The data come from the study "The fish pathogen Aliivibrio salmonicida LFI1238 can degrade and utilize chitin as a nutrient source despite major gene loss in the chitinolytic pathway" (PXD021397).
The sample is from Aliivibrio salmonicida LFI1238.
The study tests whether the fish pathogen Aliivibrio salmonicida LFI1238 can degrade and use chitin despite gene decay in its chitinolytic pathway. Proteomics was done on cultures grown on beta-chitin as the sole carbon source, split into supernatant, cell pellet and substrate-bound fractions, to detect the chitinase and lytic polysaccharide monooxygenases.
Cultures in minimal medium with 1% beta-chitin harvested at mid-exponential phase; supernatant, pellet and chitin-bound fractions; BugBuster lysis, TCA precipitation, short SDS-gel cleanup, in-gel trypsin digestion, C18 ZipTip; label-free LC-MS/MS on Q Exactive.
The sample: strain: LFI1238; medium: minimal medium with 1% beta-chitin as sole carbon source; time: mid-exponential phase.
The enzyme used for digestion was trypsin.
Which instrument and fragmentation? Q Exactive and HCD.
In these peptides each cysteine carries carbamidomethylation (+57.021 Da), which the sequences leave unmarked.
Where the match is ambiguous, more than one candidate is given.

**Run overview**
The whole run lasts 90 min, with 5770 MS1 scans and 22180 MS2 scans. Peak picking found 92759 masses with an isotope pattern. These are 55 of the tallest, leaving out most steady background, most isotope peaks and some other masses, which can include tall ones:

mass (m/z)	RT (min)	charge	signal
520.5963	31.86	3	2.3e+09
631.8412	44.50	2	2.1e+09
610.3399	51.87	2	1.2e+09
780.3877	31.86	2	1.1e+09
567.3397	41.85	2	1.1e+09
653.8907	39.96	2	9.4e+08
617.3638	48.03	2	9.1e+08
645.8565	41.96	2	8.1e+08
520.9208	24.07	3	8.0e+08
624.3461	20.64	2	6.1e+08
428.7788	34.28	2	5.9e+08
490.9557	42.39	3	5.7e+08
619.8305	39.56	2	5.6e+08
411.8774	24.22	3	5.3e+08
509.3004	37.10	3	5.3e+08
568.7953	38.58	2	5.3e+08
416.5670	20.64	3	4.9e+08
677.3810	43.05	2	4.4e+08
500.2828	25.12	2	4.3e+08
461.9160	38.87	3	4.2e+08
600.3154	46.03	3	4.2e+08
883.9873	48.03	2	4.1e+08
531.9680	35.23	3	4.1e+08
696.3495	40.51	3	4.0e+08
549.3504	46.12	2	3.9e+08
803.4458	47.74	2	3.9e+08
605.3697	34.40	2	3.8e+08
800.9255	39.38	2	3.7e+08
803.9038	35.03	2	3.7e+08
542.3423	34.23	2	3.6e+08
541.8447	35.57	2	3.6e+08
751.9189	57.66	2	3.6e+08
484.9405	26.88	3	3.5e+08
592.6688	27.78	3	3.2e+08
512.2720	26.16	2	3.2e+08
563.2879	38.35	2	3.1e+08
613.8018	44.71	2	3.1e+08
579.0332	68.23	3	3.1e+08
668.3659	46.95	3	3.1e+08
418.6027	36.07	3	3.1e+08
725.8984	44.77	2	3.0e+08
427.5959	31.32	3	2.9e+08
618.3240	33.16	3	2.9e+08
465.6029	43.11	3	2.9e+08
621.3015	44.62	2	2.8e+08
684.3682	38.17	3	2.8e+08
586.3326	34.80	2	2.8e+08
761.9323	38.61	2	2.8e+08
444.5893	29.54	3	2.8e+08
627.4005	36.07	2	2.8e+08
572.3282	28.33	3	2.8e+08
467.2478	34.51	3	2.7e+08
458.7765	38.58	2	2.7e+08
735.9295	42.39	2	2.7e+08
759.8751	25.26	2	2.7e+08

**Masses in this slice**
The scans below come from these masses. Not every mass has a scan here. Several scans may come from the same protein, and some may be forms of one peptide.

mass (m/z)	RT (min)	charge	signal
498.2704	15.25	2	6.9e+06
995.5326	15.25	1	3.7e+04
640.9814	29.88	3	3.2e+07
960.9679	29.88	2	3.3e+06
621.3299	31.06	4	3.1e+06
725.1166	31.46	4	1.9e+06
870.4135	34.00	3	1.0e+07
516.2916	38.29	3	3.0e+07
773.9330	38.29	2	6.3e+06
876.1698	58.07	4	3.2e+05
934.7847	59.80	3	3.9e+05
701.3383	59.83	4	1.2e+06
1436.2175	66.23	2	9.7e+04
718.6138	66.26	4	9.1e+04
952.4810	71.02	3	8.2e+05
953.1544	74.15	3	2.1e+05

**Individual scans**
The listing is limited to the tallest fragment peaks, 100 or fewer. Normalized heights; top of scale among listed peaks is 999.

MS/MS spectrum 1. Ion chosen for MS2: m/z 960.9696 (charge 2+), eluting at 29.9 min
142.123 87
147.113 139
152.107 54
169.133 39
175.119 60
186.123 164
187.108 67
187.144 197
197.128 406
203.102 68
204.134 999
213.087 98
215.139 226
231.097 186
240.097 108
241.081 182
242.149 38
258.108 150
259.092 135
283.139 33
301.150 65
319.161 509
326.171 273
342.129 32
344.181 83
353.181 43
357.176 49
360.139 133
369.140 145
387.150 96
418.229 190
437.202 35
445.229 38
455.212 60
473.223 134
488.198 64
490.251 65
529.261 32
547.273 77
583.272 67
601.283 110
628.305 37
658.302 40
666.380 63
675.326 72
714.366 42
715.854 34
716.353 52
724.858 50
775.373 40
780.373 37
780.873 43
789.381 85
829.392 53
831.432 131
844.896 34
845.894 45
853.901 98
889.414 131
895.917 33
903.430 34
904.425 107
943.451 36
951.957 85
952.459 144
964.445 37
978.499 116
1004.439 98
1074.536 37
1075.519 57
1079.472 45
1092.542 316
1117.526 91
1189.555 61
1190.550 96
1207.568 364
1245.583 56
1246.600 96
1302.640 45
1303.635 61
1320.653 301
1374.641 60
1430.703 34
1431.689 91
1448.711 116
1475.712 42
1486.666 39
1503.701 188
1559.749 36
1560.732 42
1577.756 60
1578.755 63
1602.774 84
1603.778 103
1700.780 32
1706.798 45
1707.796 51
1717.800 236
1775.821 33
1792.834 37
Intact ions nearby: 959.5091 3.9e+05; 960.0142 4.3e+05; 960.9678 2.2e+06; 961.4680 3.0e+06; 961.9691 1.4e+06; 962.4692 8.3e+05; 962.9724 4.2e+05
Match: LTEEQLDNFRQEVDGK
P(correct): 0.99
Close rivals: n/a
Fragment annotation:
m/z 204.134: y2
m/z 319.161: y3
m/z 197.128: b2-H2O
m/z 1207.568: y10
m/z 1092.542: y9
m/z 1320.653: y11
m/z 326.171: b3-H2O
m/z 1717.800: b14
m/z 215.139: b2
m/z 187.144: a2
m/z 418.229: y4
m/z 1503.701: b12
m/z 231.097: internal TE
m/z 241.081: internal EE-H2O
m/z 186.123: y2-H2O
m/z 258.108: internal EQ
m/z 369.140: internal EEQ-H2O
m/z 952.459: precursor-NH3(2+)
m/z 147.113: y1
m/z 259.092: internal EE
m/z 473.223: b4
m/z 360.139: internal TEE
m/z 831.432: y7
m/z 1448.711: y12
m/z 978.499: y8
m/z 601.283: b5
m/z 240.097: internal EQ-H2O
m/z 904.425: y15(2+)
m/z 1603.778: b13 13C
m/z 213.087: internal TE-H2O
m/z 853.901: y14(2+)
m/z 387.150: internal EEQ
m/z 1190.550: y10-NH3
m/z 1246.600: b10
m/z 1431.689: y12-NH3
m/z 951.957: precursor-H2O(2+)
m/z 789.381: y13(2+)
m/z 1602.774: b13
m/z 344.181: b3
m/z 547.273: y5
m/z 675.326: y6
m/z 203.102: internal TE-CO
m/z 187.108: y2-NH3
m/z 583.272: b5-H2O
m/z 301.150: y3-H2O
m/z 488.198: internal TEEQ
m/z 1578.755: y13 13C
m/z 1189.555: y10-H2O
m/z 1303.635: y11-NH3
m/z 1577.756: y13
m/z 455.212: b4-H2O
m/z 1075.519: y9-NH3
m/z 829.392: b7
m/z 716.353: y12-NH3(2+)
m/z 1707.796: y14 13C
m/z 724.858: y12(2+)
m/z 357.176: internal QLD
m/z 1706.798: y14
m/z 1302.640: y11-H2O
m/z 780.873: y13-NH3(2+)
m/z 1475.712: a12
m/z 1560.732: y13-NH3
m/z 714.366: b6
m/z 658.302: y6-NH3
m/z 1486.666: b12-NH3
m/z 242.149: internal QL
m/z 445.229: a4
m/z 780.373: y13-H2O(2+)
m/z 1074.536: y9-H2O
m/z 1559.749: y13-H2O
m/z 715.854: y12-H2O(2+)
m/z 1430.703: y12-H2O
m/z 844.896: y14-H2O(2+)
m/z 895.917: y15-NH3(2+)
m/z 529.261: y5-H2O
m/z 342.129: internal TEE-H2O
m/z 1700.780: b14-NH3

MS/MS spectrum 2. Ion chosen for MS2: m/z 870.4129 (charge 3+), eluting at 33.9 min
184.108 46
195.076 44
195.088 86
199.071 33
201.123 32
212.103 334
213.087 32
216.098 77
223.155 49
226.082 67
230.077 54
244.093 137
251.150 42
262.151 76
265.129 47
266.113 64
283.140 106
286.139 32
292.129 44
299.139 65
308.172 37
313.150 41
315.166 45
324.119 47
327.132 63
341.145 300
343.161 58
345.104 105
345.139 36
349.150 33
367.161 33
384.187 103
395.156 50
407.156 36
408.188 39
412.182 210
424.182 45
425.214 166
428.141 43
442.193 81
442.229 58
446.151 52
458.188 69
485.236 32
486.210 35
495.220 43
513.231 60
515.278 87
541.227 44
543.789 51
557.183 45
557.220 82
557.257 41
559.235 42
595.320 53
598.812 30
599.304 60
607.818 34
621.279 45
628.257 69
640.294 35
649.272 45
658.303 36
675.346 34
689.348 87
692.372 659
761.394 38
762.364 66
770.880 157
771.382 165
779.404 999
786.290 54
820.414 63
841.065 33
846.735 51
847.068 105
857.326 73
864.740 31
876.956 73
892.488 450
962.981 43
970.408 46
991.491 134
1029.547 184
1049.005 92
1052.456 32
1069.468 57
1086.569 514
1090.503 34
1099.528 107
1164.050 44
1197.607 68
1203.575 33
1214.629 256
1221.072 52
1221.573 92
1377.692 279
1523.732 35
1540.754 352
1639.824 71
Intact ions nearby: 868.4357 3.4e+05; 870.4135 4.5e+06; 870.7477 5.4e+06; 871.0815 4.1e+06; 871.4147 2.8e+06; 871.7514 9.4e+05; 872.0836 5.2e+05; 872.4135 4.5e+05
Match: APNETDGGDLVYYQGHISPGIYSR
P(correct): 0.99
Close rivals: n/a
Fragment annotation:
m/z 779.404: y7
m/z 692.372: y6
m/z 1086.569: y10
m/z 892.488: y8
m/z 1540.754: y13
m/z 212.103: internal PN
m/z 341.145: internal PNE
m/z 1377.692: y12
m/z 1214.629: y11
m/z 412.182: b4
m/z 1029.547: y9
m/z 425.214: y3
m/z 771.382: y13(2+) 13C
m/z 770.880: y13(2+)
m/z 244.093: internal NE
m/z 991.491: y18(2+)
m/z 1099.528: y20(2+)
m/z 283.140: b3
m/z 847.068: y23(3+) 13C
m/z 345.104: internal DGGD
m/z 384.187: a4
m/z 1049.005: y19(2+)
m/z 1221.573: y22(2+) 13C
m/z 689.348: y12(2+)
m/z 515.278: y9(2+)
m/z 195.088: internal GH
m/z 557.220: internal PNETD
m/z 442.193: internal PNET
m/z 216.098: internal NE-CO
m/z 262.151: y2
m/z 857.326: b9
m/z 876.956: y15(2+)
m/z 1639.824: y14
m/z 628.257: b6
m/z 1197.607: y11-NH3
m/z 226.082: internal NE-H2O
m/z 299.139: internal YY-CO
m/z 266.113: b3-NH3
m/z 327.132: internal YY
m/z 820.414: y14(2+)
m/z 513.231: b5
m/z 599.304: y11-NH3(2+)
m/z 343.161: internal GGDL
m/z 230.077: internal DGG
m/z 595.320: y5
m/z 1221.072: y22(2+)
m/z 543.789: y10(2+)
m/z 846.735: y23(3+)
m/z 395.156: b4-NH3
m/z 223.155: internal HI-CO
m/z 265.129: b3-H2O
m/z 184.108: internal PN-CO
m/z 970.408: b10
m/z 1164.050: y21(2+)
m/z 292.129: internal YQ
m/z 495.220: b5-H2O
m/z 962.981: y17(2+)
m/z 251.150: internal HI
m/z 408.188: y3-NH3
m/z 761.394: y7-H2O
m/z 308.172: internal GHI
m/z 345.139: internal NET
m/z 1523.732: y13-NH3
m/z 486.210: internal YQGH
m/z 675.346: y6-NH3
m/z 607.818: y11(2+)
m/z 349.150: internal YQG
m/z 286.139: internal GDL
m/z 201.123: internal IS
m/z 485.236: a5
m/z 1052.456: b11-NH3
m/z 864.740: precursor-NH3(3+)
m/z 598.812: y11-H2O(2+)

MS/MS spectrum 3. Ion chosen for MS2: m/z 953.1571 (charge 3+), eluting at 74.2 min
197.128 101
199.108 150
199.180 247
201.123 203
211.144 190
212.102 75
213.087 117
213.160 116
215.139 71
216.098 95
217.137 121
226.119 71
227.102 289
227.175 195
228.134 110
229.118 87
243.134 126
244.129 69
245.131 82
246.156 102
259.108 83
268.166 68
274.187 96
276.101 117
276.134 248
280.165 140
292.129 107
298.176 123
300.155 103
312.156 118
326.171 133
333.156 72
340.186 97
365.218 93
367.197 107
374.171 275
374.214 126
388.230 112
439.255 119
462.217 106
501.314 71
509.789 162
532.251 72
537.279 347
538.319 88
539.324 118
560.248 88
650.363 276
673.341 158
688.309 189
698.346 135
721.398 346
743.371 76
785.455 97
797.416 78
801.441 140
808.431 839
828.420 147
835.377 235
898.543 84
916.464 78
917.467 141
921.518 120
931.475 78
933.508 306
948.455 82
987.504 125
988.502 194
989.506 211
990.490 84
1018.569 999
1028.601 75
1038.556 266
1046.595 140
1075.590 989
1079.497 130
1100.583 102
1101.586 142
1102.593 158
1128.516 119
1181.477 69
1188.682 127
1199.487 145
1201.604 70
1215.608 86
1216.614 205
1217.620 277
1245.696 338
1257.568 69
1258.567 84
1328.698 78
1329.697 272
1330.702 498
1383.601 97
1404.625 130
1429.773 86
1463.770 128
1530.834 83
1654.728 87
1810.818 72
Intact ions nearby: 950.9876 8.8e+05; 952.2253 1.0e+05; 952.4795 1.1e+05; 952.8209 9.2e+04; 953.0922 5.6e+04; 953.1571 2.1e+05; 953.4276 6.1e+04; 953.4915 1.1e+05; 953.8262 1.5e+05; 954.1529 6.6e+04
Match: LMPEFWQFPTVSM[Oxidation]GLGPISAIYQAR selected as M+2
P(correct): 0.60
Close rivals: LMPEFW[Oxidation]QFPTVSMGLGPISAIYQAR selected as M+2, 0.20
Fragment annotation under the best match:
m/z 1018.569: y9
m/z 1075.590: y10
m/z 808.431: y7
m/z 537.279: y4
m/z 721.398: y6
m/z 1245.696: y12
m/z 650.363: y5
m/z 374.171: internal PEF
m/z 835.377: internal PEFWQF
m/z 688.309: internal PEFWQ
m/z 509.789: y9(2+)
m/z 280.165: internal PTV-H2O
m/z 1079.497: b8
m/z 1188.682: y11
m/z 374.214: y3
m/z 298.176: internal PTV
m/z 217.137: a2
m/z 921.518: y8
m/z 228.134: internal GLG
m/z 462.217: internal FWQ
m/z 246.156: y2
m/z 560.248: internal PEFW
m/z 245.131: b2
m/z 268.166: internal LGP

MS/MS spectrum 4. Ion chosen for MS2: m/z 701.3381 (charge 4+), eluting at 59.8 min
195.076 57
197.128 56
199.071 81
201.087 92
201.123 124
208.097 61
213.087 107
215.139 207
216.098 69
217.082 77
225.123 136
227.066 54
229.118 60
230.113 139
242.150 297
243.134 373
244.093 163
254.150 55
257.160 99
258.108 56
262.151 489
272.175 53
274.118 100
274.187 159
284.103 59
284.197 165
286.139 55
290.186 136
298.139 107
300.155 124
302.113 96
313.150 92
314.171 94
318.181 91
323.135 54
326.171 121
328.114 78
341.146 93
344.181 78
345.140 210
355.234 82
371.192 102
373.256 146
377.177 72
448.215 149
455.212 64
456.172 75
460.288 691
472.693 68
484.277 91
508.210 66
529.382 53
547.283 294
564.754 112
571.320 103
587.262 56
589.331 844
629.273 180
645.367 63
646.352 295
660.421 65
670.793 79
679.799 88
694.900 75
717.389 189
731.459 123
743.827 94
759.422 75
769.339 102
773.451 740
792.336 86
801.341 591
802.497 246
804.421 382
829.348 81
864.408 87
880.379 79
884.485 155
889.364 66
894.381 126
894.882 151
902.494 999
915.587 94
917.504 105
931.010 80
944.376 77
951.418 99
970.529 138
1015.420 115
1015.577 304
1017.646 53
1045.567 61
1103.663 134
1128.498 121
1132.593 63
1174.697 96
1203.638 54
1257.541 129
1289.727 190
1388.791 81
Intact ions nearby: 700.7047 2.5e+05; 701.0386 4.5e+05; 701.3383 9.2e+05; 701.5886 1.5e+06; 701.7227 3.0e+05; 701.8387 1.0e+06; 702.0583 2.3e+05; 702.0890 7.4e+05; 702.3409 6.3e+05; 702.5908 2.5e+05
Match: SDM[Oxidation]KHDVDALETQDWLEALESVVR
P(correct): 0.99
Close rivals: n/a
Fragment annotation:
m/z 902.494: y8
m/z 589.331: y5
m/z 773.451: y7
m/z 460.288: y4
m/z 801.341: b14(2+)
m/z 243.134: internal LE
m/z 1015.577: y9
m/z 345.140: internal TQD
m/z 215.139: internal LE-CO
m/z 629.273: b11(2+)
m/z 244.093: internal QD
m/z 274.187: y2
m/z 884.485: y8-H2O
m/z 894.882: b15(2+) 13C
m/z 373.256: y3
m/z 230.113: internal TQ
m/z 225.123: internal LE-H2O
m/z 1257.541: b11
m/z 894.381: b15(2+)
m/z 300.155: internal DAL
m/z 326.171: internal LET-H2O
m/z 1128.498: b10
m/z 1015.420: b9
m/z 564.754: b10(2+)
m/z 571.320: y5-H2O
m/z 274.118: internal DW-CO
m/z 257.160: y2-NH3
m/z 951.418: b9-CH4SO
m/z 302.113: internal DW
m/z 314.171: internal ALE
m/z 743.827: b13(2+)
m/z 201.087: internal EA
m/z 679.799: b12(2+)
m/z 792.336: b14-H2O(2+)
m/z 829.348: b7
m/z 199.071: internal ES-H2O
m/z 670.793: b12-H2O(2+)
m/z 880.379: b8-CH4SO
m/z 344.181: internal LET
m/z 944.376: b8
m/z 217.082: internal ES
m/z 216.098: internal QD-CO
m/z 472.693: b8(2+)
m/z 508.210: b9(2+)
m/z 286.139: internal VDA
Another precursor seems to contribute: AIVAEVNEAASGALSAVVADSR/3 at m/z 700.71, with y2 262.151, b3 284.197, b4 355.234, y3 377.177, y4 448.215, b5 484.277, y5 547.283, y6 646.352, y7 717.389, y8 804.421, y9 917.504, y11 1045.567, y12 1132.593, y13 1203.638

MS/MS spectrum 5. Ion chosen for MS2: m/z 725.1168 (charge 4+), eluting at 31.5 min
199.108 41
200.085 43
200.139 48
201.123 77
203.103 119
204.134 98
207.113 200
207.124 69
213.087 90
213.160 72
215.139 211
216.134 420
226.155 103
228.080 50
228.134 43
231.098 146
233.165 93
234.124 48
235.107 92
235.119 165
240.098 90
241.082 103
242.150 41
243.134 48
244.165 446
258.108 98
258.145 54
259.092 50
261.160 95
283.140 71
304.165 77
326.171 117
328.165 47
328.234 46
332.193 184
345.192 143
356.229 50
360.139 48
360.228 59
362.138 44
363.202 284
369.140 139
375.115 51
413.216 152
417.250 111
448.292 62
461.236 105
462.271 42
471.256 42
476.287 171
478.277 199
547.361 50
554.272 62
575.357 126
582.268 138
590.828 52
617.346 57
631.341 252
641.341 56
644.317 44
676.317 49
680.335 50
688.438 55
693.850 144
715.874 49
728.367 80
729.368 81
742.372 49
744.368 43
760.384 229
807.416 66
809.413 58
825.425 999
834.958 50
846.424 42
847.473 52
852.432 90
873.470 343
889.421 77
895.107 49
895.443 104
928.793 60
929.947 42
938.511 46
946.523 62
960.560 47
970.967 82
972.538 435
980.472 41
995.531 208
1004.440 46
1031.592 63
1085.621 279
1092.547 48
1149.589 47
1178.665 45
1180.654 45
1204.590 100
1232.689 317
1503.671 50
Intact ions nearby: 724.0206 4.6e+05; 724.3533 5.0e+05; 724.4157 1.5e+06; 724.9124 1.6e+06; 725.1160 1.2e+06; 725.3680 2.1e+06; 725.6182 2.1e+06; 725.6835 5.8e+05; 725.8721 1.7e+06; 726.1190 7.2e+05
Match: LTEEQLDNFRQEVDGKGIPSYPHPK
P(correct): 0.90
Close rivals: n/a
Fragment annotation:
m/z 825.425: y7
m/z 244.165: y2
m/z 215.139: b2
m/z 995.531: y9
m/z 478.277: y4
m/z 413.216: y7(2+)
m/z 582.268: internal PSYPH
m/z 326.171: b3-H2O
m/z 895.443: y23(3+) 13C
m/z 226.155: y2-H2O
m/z 728.367: y6
m/z 807.416: y7-H2O
m/z 928.793: y24(3+)
m/z 641.341: y5
m/z 590.828: y11(2+)
m/z 356.229: internal GKGI
m/z 895.107: y23(3+)
m/z 360.139: internal TEE
m/z 1092.547: y19(2+)
m/z 938.511: y8
m/z 1180.654: y11
m/z 980.472: b17(2+)
Another precursor seems to contribute: YASDESSEQFALECAVIKK/3 at m/z 725.68, with b2 235.107, y7 847.473, y8 960.560, y9 1031.592, y10 1178.665

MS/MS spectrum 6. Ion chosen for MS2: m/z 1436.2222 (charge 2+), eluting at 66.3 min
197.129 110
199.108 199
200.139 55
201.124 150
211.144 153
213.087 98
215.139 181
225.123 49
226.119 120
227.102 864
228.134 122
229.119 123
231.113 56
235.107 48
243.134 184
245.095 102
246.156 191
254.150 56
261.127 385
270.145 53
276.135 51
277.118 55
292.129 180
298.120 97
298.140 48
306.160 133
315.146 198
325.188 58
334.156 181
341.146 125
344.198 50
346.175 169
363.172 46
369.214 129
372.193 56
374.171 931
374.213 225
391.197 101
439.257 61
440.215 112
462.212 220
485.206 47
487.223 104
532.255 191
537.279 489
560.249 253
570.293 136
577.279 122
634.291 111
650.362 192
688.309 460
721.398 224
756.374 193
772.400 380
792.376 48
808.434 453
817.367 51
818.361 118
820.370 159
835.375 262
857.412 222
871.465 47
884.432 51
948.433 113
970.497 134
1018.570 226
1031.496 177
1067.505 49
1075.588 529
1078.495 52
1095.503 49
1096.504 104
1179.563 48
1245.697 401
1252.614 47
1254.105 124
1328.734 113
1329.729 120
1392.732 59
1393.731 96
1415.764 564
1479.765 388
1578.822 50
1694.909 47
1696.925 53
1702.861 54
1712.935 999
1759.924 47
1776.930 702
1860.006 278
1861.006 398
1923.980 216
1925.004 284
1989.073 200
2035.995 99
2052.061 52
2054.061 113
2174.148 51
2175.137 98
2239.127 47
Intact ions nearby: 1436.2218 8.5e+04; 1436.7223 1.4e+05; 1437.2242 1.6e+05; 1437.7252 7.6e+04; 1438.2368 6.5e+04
Match: LM[Oxidation]PEFWQFPTVSM[Oxidation]GLGPISAIYQAR
P(correct): 0.99
Close rivals: n/a
Fragment annotation:
m/z 1712.935: y17-CH4SO
m/z 374.171: internal PEF
m/z 1776.930: y17
m/z 1415.764: y14-CH4SO
m/z 1075.588: y10
m/z 537.279: y4
m/z 688.309: internal PEFWQ
m/z 808.434: y7
m/z 1245.697: y12
m/z 1861.006: y18-CH4SO 13C
m/z 1479.765: y14
m/z 261.127: b2
m/z 1860.006: y18-CH4SO
m/z 835.375: internal PEFWQF
m/z 560.249: internal PEFW
m/z 1018.570: y9
m/z 374.213: y3
m/z 721.398: y6
m/z 462.212: internal FWQ
m/z 756.374: b6-CH4SO
m/z 650.362: y5
m/z 246.156: y2
m/z 1031.496: b8-CH4SO
m/z 346.175: internal FPT
m/z 820.370: b6
m/z 570.293: b5-CH4SO
m/z 369.214: internal PISA
m/z 228.134: internal GLG
m/z 1329.729: y13-CH4SO 13C
m/z 948.433: b7
m/z 1328.734: y13-CH4SO
m/z 634.291: b5
m/z 197.129: b2-CH4SO
m/z 487.223: b4
m/z 2175.137: y20-CH4SO 13C
m/z 1393.731: y13 13C
m/z 1392.732: y13
m/z 325.188: internal GLGP
m/z 2052.061: y19
m/z 2174.148: y20-CH4SO
m/z 884.432: b7-CH4SO
m/z 1578.822: y15
m/z 1067.505: a8
m/z 1095.503: b8
m/z 792.376: a6
m/z 1759.924: y17-NH3

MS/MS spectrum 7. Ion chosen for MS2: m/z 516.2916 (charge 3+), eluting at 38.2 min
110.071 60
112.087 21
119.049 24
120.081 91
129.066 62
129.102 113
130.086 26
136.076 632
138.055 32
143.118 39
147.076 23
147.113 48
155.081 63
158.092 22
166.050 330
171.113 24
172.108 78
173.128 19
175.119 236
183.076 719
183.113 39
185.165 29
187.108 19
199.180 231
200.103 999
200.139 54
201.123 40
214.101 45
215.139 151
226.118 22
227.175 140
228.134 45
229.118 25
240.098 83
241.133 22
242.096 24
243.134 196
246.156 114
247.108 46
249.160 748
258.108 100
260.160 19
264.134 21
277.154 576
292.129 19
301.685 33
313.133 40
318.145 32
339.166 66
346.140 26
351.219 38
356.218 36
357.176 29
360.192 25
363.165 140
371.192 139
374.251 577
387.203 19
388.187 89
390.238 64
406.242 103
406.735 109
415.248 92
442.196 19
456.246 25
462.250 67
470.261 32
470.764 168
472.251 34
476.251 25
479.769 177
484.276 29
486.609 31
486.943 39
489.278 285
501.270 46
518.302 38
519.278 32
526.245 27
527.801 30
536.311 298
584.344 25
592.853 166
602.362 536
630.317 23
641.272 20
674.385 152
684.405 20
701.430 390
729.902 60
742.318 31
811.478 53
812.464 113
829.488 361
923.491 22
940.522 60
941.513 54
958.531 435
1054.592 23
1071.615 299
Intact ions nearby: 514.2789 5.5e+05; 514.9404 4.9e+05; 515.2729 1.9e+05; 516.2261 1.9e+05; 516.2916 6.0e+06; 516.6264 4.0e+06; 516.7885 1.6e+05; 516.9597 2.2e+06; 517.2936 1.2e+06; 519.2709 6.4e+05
Match: AQYLLEQVLDKAR
P(correct): 0.99
Close rivals: n/a
Fragment annotation:
m/z 200.103: b2
m/z 249.160: internal YL-CO
m/z 183.076: b2-NH3
m/z 136.076: Imm-Y
m/z 374.251: y3
m/z 277.154: internal YL
m/z 602.362: y5
m/z 958.531: y8
m/z 701.430: y6
m/z 829.488: y7
m/z 1071.615: y9
m/z 536.311: y9(2+)
m/z 489.278: y4
m/z 175.119: y1
m/z 199.180: internal LL-CO
m/z 243.134: internal LE
m/z 479.769: y8(2+)
m/z 470.764: y8-H2O(2+)
m/z 592.853: y10(2+)
m/z 674.385: y11(2+)
m/z 215.139: internal LE-CO
m/z 363.165: b3
m/z 227.175: internal LL
m/z 371.192: internal LEQ
m/z 246.156: y2
m/z 812.464: y7-NH3
m/z 406.735: y7-NH3(2+)
m/z 406.242: y7-H2O(2+)
m/z 258.108: internal EQ
m/z 415.248: y7(2+)
m/z 240.098: internal EQ-H2O
m/z 172.108: a2
m/z 339.166: internal EQV-H2O
m/z 390.238: internal YLL
m/z 940.522: y8-H2O
m/z 729.902: y12-NH3(2+)
m/z 941.513: y8-NH3
m/z 200.139: internal KA
m/z 811.478: y7-H2O
m/z 228.134: internal QV
m/z 201.123: internal LD-CO
m/z 351.219: y6(2+)
m/z 356.218: internal LLE
m/z 472.251: y4-NH3
m/z 301.685: y5(2+)
m/z 470.261: internal LEQV
m/z 519.278: internal YLLE
m/z 527.801: y9-NH3(2+)
m/z 484.276: internal LLEQ
m/z 357.176: internal EQV
m/z 346.140: b3-NH3
m/z 456.246: internal QVLD
m/z 476.251: b4
m/z 229.118: internal LD
m/z 1054.592: y9-NH3
m/z 158.092: y1-NH3
m/z 264.134: internal QY-CO
m/z 112.087: Imm-R-NH3
m/z 684.405: y6-NH3
m/z 292.129: internal QY

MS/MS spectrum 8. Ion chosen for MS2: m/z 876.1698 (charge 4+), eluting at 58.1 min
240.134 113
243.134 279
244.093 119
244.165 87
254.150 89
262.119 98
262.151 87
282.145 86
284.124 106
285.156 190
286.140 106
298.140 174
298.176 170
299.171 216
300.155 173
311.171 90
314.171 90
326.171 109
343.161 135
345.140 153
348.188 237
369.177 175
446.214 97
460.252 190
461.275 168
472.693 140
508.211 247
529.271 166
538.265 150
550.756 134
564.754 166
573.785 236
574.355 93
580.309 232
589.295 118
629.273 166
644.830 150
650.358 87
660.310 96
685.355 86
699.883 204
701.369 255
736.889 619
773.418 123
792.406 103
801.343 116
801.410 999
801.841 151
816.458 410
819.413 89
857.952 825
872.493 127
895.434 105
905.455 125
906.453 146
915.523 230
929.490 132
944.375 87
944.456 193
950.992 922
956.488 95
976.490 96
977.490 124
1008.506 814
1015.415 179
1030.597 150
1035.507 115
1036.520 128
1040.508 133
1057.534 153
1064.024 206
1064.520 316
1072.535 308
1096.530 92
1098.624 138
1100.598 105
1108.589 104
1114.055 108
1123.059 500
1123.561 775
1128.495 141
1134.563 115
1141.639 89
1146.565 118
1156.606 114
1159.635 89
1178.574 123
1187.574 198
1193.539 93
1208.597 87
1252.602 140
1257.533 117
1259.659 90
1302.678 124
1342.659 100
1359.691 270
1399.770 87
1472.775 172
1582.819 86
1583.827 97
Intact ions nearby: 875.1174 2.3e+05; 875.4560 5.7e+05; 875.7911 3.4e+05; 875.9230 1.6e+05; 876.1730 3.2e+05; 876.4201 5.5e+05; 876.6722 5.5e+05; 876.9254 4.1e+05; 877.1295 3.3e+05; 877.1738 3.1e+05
Against scan 4, this peptide measures about 699.33 Da heavier. The peaks in common include scan 4's b8(2+), b9, b9(2+), b10, b10(2+), b11, b11(2+) and b14(2+). Shifted by that mass: that scan's y7 to 1472.775 (y13 here).
Match: SDM[Oxidation]KHDVDALETQDWLEALESVVREEGVER
P(correct): 0.99
Close rivals: n/a
Fragment annotation:
m/z 801.410: y14(2+)
m/z 950.992: y16(2+)
m/z 857.952: y15(2+)
m/z 1008.506: y17(2+)
m/z 1123.561: y19(2+) 13C
m/z 736.889: y13(2+)
m/z 1123.059: y19(2+)
m/z 1064.520: y18-NH3(2+) 13C
m/z 1072.535: y18(2+)
m/z 243.134: internal LE
m/z 701.369: y12(2+)
m/z 508.211: b9(2+)
m/z 580.309: y10(2+)
m/z 1064.024: y18-NH3(2+)
m/z 1187.574: y20(2+)
m/z 460.252: y4
m/z 1015.415: b9
m/z 300.155: internal DAL
m/z 1472.775: y13
m/z 564.754: b10(2+)
m/z 629.273: b11(2+)
m/z 345.140: internal TQD
m/z 801.841: b14(2+) 13C
m/z 644.830: y11(2+)
m/z 1128.495: b10
m/z 472.693: b8(2+)
m/z 1178.574: y20-H2O(2+)
m/z 244.093: internal QD
m/z 589.295: y5
m/z 1257.533: b11
m/z 801.343: b14(2+)
m/z 1114.055: y19-H2O(2+)
m/z 286.140: internal VDA
m/z 792.406: y14-H2O(2+)
m/z 956.488: y8-NH3
m/z 1193.539: b11-CH4SO
m/z 314.171: internal ALE
m/z 944.375: b8

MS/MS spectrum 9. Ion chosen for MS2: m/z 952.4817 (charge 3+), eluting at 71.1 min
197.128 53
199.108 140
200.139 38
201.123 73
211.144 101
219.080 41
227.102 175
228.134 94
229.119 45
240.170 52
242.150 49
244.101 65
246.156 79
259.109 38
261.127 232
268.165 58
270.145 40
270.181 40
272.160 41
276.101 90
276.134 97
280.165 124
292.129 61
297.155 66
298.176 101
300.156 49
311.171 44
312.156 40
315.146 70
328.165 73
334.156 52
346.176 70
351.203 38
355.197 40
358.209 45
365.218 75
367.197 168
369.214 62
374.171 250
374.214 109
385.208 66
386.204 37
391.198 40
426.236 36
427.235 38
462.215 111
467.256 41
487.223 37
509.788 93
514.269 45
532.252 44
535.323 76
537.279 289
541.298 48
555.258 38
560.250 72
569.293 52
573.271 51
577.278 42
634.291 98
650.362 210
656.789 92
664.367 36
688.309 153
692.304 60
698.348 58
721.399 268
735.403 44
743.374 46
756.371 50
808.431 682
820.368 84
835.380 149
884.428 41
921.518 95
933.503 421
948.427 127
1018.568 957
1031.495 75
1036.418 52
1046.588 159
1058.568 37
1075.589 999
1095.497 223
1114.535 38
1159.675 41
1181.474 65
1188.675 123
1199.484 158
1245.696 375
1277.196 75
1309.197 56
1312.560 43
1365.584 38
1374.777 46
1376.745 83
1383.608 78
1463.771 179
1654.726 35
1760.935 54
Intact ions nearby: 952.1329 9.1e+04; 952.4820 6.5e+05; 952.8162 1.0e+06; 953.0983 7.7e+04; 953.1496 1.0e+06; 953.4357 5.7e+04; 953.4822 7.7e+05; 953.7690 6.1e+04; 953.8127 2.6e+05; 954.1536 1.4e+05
Against scan 6, this peptide measures about 16.01 Da lighter. The peaks in common include that scan's y3, y4, y5, y6, y7, y9, y10 and y12. Shifted by that mass: that scan's y13 to 1376.745, y14 to 1463.771, y17 to 1760.935.
Match: LM[Oxidation]PEFWQFPTVSMGLGPISAIYQAR
P(correct): 0.99
Close rivals: n/a
Fragment annotation:
m/z 1075.589: y10
m/z 1018.568: y9
m/z 808.431: y7
m/z 1245.696: y12
m/z 537.279: y4
m/z 721.399: y6
m/z 374.171: internal PEF
m/z 261.127: b2
m/z 1095.497: b8
m/z 650.362: y5
m/z 1463.771: y14
m/z 227.102: internal PE
m/z 688.309: internal PEFWQ
m/z 835.380: internal PEFWQF
m/z 199.108: internal PT
m/z 948.427: b7
m/z 280.165: internal PTV-H2O
m/z 1188.675: y11
m/z 462.215: internal FWQ
m/z 374.214: y3
m/z 211.144: internal PI
m/z 298.176: internal PTV
m/z 634.291: b5
m/z 276.134: internal QF
m/z 921.518: y8
m/z 228.134: internal GLG
m/z 509.788: y9(2+)
m/z 276.101: internal SMG
m/z 820.368: b6
m/z 1376.745: y13
m/z 246.156: y2
m/z 1031.495: b8-CH4SO
m/z 201.123: internal TV
m/z 328.165: internal FPT-H2O
m/z 560.250: internal PEFW
m/z 346.176: internal FPT
m/z 315.146: internal WQ
m/z 385.208: internal PTVS
m/z 369.214: internal PISA
m/z 292.129: internal YQ
m/z 268.165: internal LGP
m/z 1760.935: y17
m/z 197.128: b2-CH4SO
m/z 334.156: internal FW
m/z 573.271: internal PTVSMG
m/z 756.371: b6-CH4SO
m/z 219.080: internal SM
m/z 884.428: b7-CH4SO
m/z 272.160: internal ISA
m/z 355.197: internal GPIS
m/z 487.223: b4
m/z 1058.568: y10-NH3
Another precursor seems to contribute: AGSGIGFTDDDYIAVGASILPTAEGIFAK/3 at m/z 952.81, with y3 365.218, b5 386.204, y5 535.323, y6 664.367, y7 735.403, y9 933.503, b11 1036.418, y10 1046.588, y11 1159.675, b12 1199.484, b14 1383.608

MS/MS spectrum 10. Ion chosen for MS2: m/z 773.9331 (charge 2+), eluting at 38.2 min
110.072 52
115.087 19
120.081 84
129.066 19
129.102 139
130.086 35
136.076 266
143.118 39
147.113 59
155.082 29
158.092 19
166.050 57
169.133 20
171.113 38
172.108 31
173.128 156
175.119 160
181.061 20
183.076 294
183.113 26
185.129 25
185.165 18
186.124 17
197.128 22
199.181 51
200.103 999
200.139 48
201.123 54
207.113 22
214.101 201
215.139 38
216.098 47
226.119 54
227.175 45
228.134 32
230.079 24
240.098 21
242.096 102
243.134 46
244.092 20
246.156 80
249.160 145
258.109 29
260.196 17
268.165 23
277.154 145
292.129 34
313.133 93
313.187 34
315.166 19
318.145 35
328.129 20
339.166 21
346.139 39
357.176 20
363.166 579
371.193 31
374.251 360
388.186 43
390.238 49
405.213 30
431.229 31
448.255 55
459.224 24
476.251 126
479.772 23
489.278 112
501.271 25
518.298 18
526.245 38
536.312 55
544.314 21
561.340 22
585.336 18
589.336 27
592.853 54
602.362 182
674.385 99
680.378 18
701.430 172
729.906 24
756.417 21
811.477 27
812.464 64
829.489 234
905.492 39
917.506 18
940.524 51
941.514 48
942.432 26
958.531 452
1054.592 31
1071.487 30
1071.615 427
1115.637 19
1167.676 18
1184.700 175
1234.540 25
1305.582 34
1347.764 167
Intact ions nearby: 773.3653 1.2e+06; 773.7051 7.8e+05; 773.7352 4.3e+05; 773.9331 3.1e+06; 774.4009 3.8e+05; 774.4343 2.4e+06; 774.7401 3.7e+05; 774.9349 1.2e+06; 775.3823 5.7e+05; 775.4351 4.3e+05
The same neutral mass as scan 7, in a different charge state and at about the same time. Shared peaks include that scan's y6, y7, y8, y8(2+), y9, y9(2+), y10(2+) and y11(2+).
Match: AQYLLEQVLDKAR
P(correct): 0.99
Close rivals: n/a
Fragment annotation:
m/z 200.103: b2
m/z 363.166: b3
m/z 958.531: y8
m/z 1071.615: y9
m/z 374.251: y3
m/z 183.076: b2-NH3
m/z 136.076: Imm-Y
m/z 829.489: y7
m/z 602.362: y5
m/z 1184.700: y10
m/z 701.430: y6
m/z 1347.764: y11
m/z 175.119: y1
m/z 249.160: internal YL-CO
m/z 277.154: internal YL
m/z 476.251: b4
m/z 489.278: y4
m/z 674.385: y11(2+)
m/z 246.156: y2
m/z 812.464: y7-NH3
m/z 448.255: a4
m/z 536.312: y9(2+)
m/z 592.853: y10(2+)
m/z 940.524: y8-H2O
m/z 199.181: internal LL-CO
m/z 390.238: internal YLL
m/z 200.139: internal KA
m/z 243.134: internal LE
m/z 227.175: internal LL
m/z 346.139: b3-NH3
m/z 215.139: internal LE-CO
m/z 292.129: internal QY
m/z 228.134: internal QV
m/z 1054.592: y9-NH3
m/z 371.193: internal LEQ
m/z 172.108: a2
m/z 405.213: internal QYL
m/z 258.109: internal EQ
m/z 589.336: b5
m/z 811.477: y7-H2O
m/z 729.906: y12-NH3(2+)
m/z 459.224: b4-NH3
m/z 479.772: y8(2+)
m/z 561.340: a5
m/z 339.166: internal EQV-H2O
m/z 240.098: internal EQ-H2O
m/z 357.176: internal EQV
m/z 315.166: internal DKA
m/z 158.092: y1-NH3
m/z 518.298: internal QYLL
m/z 585.336: y5-NH3
m/z 1167.676: y10-NH3

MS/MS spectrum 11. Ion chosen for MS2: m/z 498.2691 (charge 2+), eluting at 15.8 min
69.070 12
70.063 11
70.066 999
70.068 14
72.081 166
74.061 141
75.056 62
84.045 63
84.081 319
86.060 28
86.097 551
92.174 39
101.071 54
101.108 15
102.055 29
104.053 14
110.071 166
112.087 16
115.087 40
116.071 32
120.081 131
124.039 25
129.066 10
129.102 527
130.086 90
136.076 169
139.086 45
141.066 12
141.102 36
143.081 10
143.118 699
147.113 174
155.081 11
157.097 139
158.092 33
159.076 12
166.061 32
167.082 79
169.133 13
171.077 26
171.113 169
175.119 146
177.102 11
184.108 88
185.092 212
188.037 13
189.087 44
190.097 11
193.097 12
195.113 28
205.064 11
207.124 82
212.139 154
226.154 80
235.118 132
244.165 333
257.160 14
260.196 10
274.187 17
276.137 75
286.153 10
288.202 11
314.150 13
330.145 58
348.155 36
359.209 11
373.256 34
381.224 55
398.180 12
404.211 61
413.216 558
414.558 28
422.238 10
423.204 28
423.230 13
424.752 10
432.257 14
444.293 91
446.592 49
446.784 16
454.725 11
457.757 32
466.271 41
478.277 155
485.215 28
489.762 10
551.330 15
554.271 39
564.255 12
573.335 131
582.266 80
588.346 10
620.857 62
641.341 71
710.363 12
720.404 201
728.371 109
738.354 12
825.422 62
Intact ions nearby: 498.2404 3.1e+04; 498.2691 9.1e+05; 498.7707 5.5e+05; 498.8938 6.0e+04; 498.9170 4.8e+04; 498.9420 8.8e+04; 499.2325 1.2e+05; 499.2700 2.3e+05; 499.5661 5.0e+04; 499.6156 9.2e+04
Compared with scan 5, the neutral mass is about 1901.91 Da lighter. Shared peaks include that scan's y2, y4, y5, y6, y7 and y7(2+).
Match: GIPSYPHPK
P(correct): 0.99
Close rivals: n/a
Fragment annotation:
m/z 70.066: Imm-P
m/z 143.118: a2
m/z 413.216: y7(2+)
m/z 86.097: Imm-L/I
m/z 129.102: y1-H2O
m/z 244.165: y2
m/z 84.081: Imm-K-NH3
m/z 185.092: internal PS
m/z 147.113: y1
m/z 136.076: Imm-Y
m/z 171.113: b2
m/z 110.071: Imm-H
m/z 478.277: y4
m/z 157.097: internal PS-CO
m/z 235.118: internal PH
m/z 728.371: y6
m/z 130.086: y1-NH3
m/z 207.124: internal PH-CO
m/z 582.266: internal PSYPH
m/z 226.154: y2-H2O
m/z 167.082: internal PS-H2O
m/z 641.341: y5
m/z 825.422: y7
m/z 404.211: y7-H2O(2+)
m/z 330.145: internal PSY-H2O
m/z 381.224: y3
m/z 348.155: internal PSY
m/z 485.215: internal SYPH
m/z 101.108: Imm-K
m/z 710.363: y6-H2O
m/z 398.180: internal YPH
Another precursor seems to contribute: M[Oxidation]KFEAVVR/2 at m/z 498.27, with y1 175.119, y2 274.187, b2 276.137, y3 373.256, b3 423.204, y4 444.293, y5 573.335, y6 720.404

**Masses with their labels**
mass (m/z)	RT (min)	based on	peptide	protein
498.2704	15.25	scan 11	GIPSYPHPK	aceE
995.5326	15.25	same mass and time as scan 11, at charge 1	GIPSYPHPK	aceE
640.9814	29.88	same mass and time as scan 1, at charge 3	LTEEQLDNFRQEVDGK	aceE
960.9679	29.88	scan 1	LTEEQLDNFRQEVDGK	aceE
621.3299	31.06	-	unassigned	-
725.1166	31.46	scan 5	LTEEQLDNFRQEVDGKGIPSYPHPK	aceE
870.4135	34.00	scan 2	APNETDGGDLVYYQGHISPGIYSR	aceE
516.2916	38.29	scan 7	AQYLLEQVLDKAR	aceE
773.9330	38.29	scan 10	AQYLLEQVLDKAR	aceE
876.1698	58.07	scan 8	SDM[Oxidation]KHDVDALETQDWLEALESVVREEGVER	aceE
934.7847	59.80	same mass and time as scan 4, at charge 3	SDM[Oxidation]KHDVDALETQDWLEALESVVR	aceE
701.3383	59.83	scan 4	SDM[Oxidation]KHDVDALETQDWLEALESVVR	aceE
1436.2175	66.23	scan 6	LM[Oxidation]PEFWQFPTVSM[Oxidation]GLGPISAIYQAR	aceE
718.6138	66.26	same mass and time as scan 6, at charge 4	LM[Oxidation]PEFWQFPTVSM[Oxidation]GLGPISAIYQAR	aceE
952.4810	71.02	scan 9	LM[Oxidation]PEFWQFPTVSMGLGPISAIYQAR	aceE
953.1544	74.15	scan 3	LMPEFWQFPTVSM[Oxidation]GLGPISAIYQAR selected as M+2 (uncertain)	aceE, if the peptide is right

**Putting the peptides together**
- Scans 1, 2, 4, 5, 6, 7, 8, 9, 10 and 11: 8 peptides of Pyruvate dehydrogenase E1 component (aceE, B6ELF6). These scans cover residues 2-44, 126-149 and 156-205 of its 887 residues. Scan 3 may belong here too.